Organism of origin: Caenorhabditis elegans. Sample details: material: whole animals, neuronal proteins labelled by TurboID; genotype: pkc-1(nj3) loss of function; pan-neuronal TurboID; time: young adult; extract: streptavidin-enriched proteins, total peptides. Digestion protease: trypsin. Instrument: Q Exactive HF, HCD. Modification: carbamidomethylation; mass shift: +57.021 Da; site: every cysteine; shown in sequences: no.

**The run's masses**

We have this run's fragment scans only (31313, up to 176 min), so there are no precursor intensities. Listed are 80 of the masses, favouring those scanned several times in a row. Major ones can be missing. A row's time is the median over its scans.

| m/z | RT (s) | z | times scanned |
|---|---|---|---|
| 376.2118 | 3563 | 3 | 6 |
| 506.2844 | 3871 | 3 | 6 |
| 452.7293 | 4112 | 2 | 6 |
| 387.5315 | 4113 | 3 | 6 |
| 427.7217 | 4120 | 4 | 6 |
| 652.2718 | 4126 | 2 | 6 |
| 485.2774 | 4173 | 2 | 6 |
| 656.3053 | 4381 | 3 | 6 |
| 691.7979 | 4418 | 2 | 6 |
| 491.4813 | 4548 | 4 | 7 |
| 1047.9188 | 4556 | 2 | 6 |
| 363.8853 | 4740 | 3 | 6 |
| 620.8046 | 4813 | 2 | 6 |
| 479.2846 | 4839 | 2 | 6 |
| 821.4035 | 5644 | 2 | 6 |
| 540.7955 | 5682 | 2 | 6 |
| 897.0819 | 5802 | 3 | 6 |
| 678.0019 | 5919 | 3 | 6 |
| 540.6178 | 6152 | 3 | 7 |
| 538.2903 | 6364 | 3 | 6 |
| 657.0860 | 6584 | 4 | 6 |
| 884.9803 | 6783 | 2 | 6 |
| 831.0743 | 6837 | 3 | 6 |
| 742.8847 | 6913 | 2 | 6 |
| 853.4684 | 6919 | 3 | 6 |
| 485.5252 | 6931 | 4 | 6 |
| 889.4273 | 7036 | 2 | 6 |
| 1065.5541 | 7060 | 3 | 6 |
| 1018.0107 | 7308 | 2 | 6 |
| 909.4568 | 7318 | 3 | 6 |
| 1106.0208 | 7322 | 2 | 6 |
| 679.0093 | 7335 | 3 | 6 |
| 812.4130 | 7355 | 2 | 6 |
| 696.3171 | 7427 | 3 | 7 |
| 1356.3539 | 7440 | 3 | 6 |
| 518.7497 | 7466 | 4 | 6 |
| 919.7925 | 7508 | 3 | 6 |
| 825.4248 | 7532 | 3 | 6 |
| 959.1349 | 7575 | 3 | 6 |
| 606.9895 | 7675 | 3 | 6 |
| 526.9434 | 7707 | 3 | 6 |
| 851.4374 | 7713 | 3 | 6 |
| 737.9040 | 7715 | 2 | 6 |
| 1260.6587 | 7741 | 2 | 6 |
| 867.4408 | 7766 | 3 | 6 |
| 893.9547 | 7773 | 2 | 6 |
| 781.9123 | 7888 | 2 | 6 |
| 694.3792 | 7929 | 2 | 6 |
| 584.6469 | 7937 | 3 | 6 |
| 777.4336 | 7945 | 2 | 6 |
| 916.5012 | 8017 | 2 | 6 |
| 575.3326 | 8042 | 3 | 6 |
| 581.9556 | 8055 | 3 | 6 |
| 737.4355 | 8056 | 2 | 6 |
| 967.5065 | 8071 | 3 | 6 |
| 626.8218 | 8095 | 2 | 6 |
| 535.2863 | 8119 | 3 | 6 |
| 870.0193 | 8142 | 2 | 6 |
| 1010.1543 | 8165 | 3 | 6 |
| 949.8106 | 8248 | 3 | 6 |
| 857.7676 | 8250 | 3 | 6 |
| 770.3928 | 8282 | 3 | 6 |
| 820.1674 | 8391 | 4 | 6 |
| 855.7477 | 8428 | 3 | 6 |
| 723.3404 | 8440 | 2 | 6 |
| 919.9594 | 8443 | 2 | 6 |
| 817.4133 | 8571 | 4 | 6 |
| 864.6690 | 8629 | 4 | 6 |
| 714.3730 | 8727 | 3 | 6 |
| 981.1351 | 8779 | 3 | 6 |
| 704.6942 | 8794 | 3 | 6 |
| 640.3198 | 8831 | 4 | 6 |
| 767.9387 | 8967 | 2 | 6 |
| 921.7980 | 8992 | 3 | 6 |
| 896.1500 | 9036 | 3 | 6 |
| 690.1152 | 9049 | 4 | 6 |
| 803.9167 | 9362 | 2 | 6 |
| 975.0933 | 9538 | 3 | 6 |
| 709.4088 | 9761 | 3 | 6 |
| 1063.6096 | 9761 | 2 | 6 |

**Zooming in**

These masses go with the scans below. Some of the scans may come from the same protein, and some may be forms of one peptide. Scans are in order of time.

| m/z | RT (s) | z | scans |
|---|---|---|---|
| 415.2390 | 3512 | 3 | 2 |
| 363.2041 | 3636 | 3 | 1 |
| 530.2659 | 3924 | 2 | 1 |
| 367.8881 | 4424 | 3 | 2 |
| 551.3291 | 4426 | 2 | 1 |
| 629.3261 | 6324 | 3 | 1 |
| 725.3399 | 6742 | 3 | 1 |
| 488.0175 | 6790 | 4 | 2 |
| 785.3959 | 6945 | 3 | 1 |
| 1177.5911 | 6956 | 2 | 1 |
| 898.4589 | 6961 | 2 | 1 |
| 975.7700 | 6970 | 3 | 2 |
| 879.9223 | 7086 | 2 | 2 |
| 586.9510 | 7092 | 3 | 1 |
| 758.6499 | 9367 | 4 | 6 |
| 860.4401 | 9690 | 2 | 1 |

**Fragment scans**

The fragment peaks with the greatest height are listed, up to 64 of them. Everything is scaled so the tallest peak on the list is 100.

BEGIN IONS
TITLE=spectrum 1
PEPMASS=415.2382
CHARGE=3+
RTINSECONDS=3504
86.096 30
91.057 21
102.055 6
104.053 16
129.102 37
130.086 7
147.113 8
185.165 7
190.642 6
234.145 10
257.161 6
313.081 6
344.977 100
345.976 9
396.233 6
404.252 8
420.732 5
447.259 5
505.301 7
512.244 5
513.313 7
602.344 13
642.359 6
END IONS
Peak labels: y1-H2O 129.102, immonium L/I 86.096, y6 602.344, y2 234.145, y4 404.252, y1 147.113, y1-NH3 130.086, y5 505.301, b4 513.313, b4(2+) 257.161, b3-H2O(2+) 190.642, immonium E 102.055, b5 642.359, b7(2+) 420.732
Match: RKLDEPTVASK
Posterior probability: 0.99
Protein: Nucleolin homolog 1 (nucl-1, O45181)

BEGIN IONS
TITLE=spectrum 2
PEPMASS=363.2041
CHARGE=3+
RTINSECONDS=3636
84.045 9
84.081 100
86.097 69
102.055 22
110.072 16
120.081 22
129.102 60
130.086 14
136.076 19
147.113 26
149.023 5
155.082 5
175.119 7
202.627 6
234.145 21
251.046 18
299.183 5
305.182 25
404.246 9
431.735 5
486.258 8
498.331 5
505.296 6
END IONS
Relative to scan 1, the neutral mass is about 156.10 Da lighter. The peaks in common include that scan's y1, y2, y4 and y5. Moved by the same mass: that scan's b5 to 486.258 (b4 here).
Peak labels: immonium K-NH3 84.081, immonium L/I 86.097, y1-H2O 129.102, y1 147.113, y3 305.182, immonium E 102.055, y2 234.145, y1-NH3 130.086, y4 404.246, immonium E-H2O 84.045, b4 486.258, y5 505.296, y4(2+) 202.627
Match: KLDEPTVASK
Posterior probability: 0.99
Protein: Nucleolin homolog 1 (nucl-1, O45181)

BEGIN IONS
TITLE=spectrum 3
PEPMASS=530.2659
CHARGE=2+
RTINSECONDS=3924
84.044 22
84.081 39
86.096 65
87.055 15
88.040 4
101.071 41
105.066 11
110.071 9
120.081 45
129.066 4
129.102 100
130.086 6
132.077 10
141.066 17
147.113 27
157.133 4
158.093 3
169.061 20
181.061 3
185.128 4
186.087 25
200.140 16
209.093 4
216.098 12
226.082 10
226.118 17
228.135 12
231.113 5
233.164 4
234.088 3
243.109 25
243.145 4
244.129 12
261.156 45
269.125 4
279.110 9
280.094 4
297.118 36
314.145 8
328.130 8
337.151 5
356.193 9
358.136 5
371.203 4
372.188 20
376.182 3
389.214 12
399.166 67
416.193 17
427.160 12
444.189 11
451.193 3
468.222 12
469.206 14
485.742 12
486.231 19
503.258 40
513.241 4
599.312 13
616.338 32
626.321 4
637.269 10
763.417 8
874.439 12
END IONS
Peak labels: none
Match: no confident match

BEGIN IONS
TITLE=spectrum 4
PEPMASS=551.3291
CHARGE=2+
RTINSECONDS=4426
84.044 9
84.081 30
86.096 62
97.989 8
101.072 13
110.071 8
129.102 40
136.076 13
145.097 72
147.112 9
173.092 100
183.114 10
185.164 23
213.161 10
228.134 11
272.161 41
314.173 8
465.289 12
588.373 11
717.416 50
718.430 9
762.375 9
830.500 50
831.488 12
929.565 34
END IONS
Peak labels: b2 173.092, a2 145.097, immonium L/I 86.096, y6 717.416, y7 830.500, b3 272.161, y1-H2O 129.102, y8 929.565, immonium K-NH3 84.081, internal VI-CO 185.164, y8(2+) 465.289, y5 588.373, internal VI 213.161, y1 147.112, immonium E-H2O 84.044, internal IEA 314.173
Match: TAVIEALKEK
Posterior probability: 0.99
Protein: Valine--tRNA ligase (glp-4, Q9U1Q4)

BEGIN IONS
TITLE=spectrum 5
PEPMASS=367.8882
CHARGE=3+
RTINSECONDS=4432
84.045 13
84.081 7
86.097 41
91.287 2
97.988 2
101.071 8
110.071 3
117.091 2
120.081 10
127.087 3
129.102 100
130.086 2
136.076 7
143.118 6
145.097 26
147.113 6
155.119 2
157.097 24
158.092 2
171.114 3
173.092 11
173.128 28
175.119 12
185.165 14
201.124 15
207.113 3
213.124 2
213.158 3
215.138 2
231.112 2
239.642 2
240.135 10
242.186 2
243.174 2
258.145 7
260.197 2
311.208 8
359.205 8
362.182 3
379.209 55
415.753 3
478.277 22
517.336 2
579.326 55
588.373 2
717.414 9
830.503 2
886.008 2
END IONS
The same neutral mass as scan 4, at another charge and at about the same time. Recurring here: scan 4's b2, y1, y5, y6 and y7.
Peak labels: y1-H2O 129.102, immonium L/I 86.097, a2 145.097, b9(2+) 478.277, immonium E-H2O 84.045, b2 173.092, y6 717.414, immonium K-NH3 84.081, y2-H2O 258.145, y1 147.113, y7(2+) 415.753, y4 517.336, y5 588.373, y7 830.503, y1-NH3 130.086
Match: TAVIEALKEK
Posterior probability: 0.99
Protein: Valine--tRNA ligase (glp-4, Q9U1Q4)

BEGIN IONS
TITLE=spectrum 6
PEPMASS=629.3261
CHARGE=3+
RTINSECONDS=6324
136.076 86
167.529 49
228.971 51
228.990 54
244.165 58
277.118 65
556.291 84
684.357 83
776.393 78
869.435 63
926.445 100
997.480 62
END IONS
Peak labels: y8 926.445, immonium Y 136.076, y4 556.291, y5 684.357, b6 776.393, internal EF 277.118, y7 869.435, y9 997.480
Match: RLTEFELAGGQQAFYR
Posterior probability: 0.90
Protein: NADH dehydrogenase [ubiquinone] 1 alpha subcomplex subunit 9, mitochondrial (nduf-9, Q9N3H3)

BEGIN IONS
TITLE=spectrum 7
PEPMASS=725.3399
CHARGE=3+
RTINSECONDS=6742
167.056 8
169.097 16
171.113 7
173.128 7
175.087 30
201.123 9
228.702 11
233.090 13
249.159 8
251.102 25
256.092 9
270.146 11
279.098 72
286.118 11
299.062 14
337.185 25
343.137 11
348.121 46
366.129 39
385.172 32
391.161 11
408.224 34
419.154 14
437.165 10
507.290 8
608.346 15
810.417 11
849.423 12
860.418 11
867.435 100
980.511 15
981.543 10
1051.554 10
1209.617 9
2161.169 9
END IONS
Peak labels: none
Match: unknown

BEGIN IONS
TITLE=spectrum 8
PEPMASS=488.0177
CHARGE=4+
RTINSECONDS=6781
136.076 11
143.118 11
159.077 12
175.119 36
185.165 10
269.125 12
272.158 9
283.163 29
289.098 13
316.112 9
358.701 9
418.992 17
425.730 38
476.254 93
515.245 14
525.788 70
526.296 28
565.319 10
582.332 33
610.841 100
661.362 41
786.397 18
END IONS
Peak labels: y11(2+) 610.841, y8(2+) 476.254, y9(2+) 525.788, y12(2+) 661.362, y7(2+) 425.730, y1 175.119, y10(2+) 582.332, y4(2+) 283.163, b8 786.397, b5 515.245, internal TG 159.077, y4 565.319, internal DAE 316.112
Match: AKDAEITGLVTGLDSFRR
Posterior probability: 0.99
Protein: Nucleolin homolog 1 (nucl-1, O45181)

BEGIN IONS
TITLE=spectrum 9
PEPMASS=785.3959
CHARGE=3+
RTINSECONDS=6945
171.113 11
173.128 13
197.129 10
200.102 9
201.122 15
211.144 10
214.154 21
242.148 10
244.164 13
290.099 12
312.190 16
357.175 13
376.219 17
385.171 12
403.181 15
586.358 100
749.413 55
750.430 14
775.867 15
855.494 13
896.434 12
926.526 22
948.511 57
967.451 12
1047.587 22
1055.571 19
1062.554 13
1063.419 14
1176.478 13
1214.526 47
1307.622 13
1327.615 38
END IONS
Peak labels: y5 586.358, y8 948.511, y6 749.413, y9 1047.587, y3 376.219, internal PLT 312.190, a2 201.122, b10-H2O 1063.419, b12 1307.622, internal VA 171.113, internal PL 211.144, internal AQ 200.102
Match: LDDSDYTSPSIIVAQYPLTQK
Posterior probability: 0.90
Protein: Valine--tRNA ligase (glp-4, Q9U1Q4)

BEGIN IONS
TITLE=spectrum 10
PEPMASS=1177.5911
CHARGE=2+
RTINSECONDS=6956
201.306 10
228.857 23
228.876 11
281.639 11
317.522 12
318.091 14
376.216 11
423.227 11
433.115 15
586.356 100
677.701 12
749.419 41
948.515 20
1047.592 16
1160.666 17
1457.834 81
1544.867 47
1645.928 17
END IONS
The same neutral mass as scan 9, at another charge and at about the same time. Recurring here: scan 9's y3, y5, y6, y8 and y9.
Peak labels: y5 586.356, y13 1457.834, y14 1544.867, y6 749.419, y8 948.515, y10 1160.666, y15 1645.928, y9 1047.592, internal DDS 318.091, y3 376.216
Match: LDDSDYTSPSIIVAQYPLTQK
Posterior probability: 0.90
Protein: Valine--tRNA ligase (glp-4, Q9U1Q4)

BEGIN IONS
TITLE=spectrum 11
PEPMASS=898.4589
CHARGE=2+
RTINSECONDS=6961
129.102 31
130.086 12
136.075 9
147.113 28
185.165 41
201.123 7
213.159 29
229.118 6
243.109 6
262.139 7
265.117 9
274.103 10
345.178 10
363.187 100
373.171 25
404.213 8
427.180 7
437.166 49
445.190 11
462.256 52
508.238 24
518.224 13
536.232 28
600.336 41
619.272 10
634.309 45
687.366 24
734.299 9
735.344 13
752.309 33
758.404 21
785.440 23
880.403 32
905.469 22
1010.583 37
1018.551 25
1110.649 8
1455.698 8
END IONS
Peak labels: internal DSSF 437.166, y5 600.336, a2 185.165, y1-H2O 129.102, b2 213.159, y1 147.113, y9 1018.551, y6 687.366, y8 905.469, y7 758.404, y1-NH3 130.086, internal IEDS 445.190, y3 404.213
Match: VIEDSSFLFASPVQEK
Posterior probability: 0.99
Protein: Tumor protein p53-inducible protein 11 (CELE_Y9C12A.1, Q9N4P4)

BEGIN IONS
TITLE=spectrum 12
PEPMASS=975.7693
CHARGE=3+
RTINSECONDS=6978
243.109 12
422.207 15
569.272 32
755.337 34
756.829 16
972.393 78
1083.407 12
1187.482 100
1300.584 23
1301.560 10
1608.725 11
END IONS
Peak labels: y11 1187.482, y9 972.393, y7 755.337, y5 569.272, y12 1300.584, b13(2+) 756.829, y4 422.207, b2 243.109, b14-NH3 1608.725
Match: QNLPFHNCITDDGLISQGCGEFSGMK
Posterior probability: 0.90
Protein: Valine--tRNA ligase (glp-4, Q9U1Q4)

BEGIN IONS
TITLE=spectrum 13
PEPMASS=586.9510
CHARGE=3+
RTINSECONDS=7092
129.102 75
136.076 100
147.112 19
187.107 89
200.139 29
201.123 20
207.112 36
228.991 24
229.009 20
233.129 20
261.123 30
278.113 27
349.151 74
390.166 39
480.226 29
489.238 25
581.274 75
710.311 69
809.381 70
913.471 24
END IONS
Peak labels: immonium Y 136.076, y5 581.274, b3 349.151, y7 809.381, y6 710.311, internal PYE 390.166, a2 207.112, internal PY 261.123, y4 480.226, internal YN 278.113, internal PYEV 489.238, internal PY-CO 233.129
Match: AYNIPYEVVETSMSR
Posterior probability: 0.90
Protein: CaDmium Responsive (cdr-4, G5EDZ7)

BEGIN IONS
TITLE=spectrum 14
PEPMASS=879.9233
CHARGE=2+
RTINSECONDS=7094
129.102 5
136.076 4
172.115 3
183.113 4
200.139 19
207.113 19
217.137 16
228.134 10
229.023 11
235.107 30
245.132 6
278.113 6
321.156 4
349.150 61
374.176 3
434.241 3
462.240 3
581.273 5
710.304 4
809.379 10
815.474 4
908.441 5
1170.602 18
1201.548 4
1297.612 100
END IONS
Same neutral mass as scan 13, in a different charge state and at about the same time. Recurring here: that scan's b3, y5, y6 and y7.
Peak labels: y11 1297.612, b3 349.150, b2 235.107, a2 207.113, internal NI-CO 200.139, internal NI 228.134, y7 809.379, internal YN 278.113, y8 908.441, y5 581.273, y6 710.304, a3 321.156, immonium Y 136.076, b4 462.240, a4 434.241
Match: AYNIPYEVVETSMSR
Posterior probability: 0.99
Protein: CaDmium Responsive (cdr-4, G5EDZ7)

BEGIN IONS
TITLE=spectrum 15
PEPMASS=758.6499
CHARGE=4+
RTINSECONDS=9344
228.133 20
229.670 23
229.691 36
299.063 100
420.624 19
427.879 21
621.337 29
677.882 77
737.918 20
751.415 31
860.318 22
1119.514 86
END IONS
Peak labels: y10 1119.514, b12(2+) 677.882, b13(2+) 751.415, b11(2+) 621.337, internal IN 228.133
Match: EHGVRPINPLQLFINALPGTCNNTDLK
Posterior probability: 0.60
Protein: Nucleolin homolog 1 (nucl-1, O45181), if the peptide is right

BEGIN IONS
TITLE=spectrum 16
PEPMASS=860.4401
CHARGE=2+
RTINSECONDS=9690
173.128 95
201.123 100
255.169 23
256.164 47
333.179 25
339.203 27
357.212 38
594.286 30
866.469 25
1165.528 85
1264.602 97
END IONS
Peak labels: b2 201.123, y11 1264.602, a2 173.128, y10 1165.528, internal VGV 256.164, b4 357.212, y5 594.286, b4-H2O 339.203, y3 333.179
Match: SIVGVVEDLVDNFDAK
Posterior probability: 0.90
Protein: Tumor protein p53-inducible protein 11 (CELE_Y9C12A.1, Q9N4P4)

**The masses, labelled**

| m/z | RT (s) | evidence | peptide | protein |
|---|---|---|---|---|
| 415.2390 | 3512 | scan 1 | RKLDEPTVASK | nucl-1 |
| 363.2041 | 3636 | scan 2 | KLDEPTVASK | nucl-1 |
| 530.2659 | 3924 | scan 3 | unknown | - |
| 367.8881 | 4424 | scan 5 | TAVIEALKEK | glp-4 |
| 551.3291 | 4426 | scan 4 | TAVIEALKEK | glp-4 |
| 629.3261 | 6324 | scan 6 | RLTEFELAGGQQAFYR | nduf-9 |
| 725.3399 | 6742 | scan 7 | unknown | - |
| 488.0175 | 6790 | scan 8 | AKDAEITGLVTGLDSFRR | nucl-1 |
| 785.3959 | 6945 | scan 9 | LDDSDYTSPSIIVAQYPLTQK | glp-4 |
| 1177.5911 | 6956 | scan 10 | LDDSDYTSPSIIVAQYPLTQK | glp-4 |
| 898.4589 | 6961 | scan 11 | VIEDSSFLFASPVQEK | Tumor protein p53-inducible protein 11 (Q9N4P4) |
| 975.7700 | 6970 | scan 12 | QNLPFHNCITDDGLISQGCGEFSGMK | glp-4 |
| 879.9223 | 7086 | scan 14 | AYNIPYEVVETSMSR | cdr-4 |
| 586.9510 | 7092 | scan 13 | AYNIPYEVVETSMSR | cdr-4 |
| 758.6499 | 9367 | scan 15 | EHGVRPINPLQLFINALPGTCNNTDLK (uncertain) | nucl-1, if the peptide is right |
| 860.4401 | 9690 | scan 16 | SIVGVVEDLVDNFDAK | Tumor protein p53-inducible protein 11 (Q9N4P4) |

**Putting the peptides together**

- Scans 1, 2 and 8: 3 peptides of Nucleolin homolog 1 (nucl-1, O45181). These scans cover residues 520-530 and 564-581 of its 798 residues. Scan 15 may belong here too.
- Scans 4, 5, 9, 10 and 12: 3 peptides of Valine--tRNA ligase (glp-4, Q9U1Q4). These scans cover residues 389-414, 420-429 and 859-879 of its 1050 residues.
- Scans 11 and 16: 2 peptides of Tumor protein p53-inducible protein 11 (CELE_Y9C12A.1, Q9N4P4). These scans cover residues 223-238 and 240-255 of its 258 residues.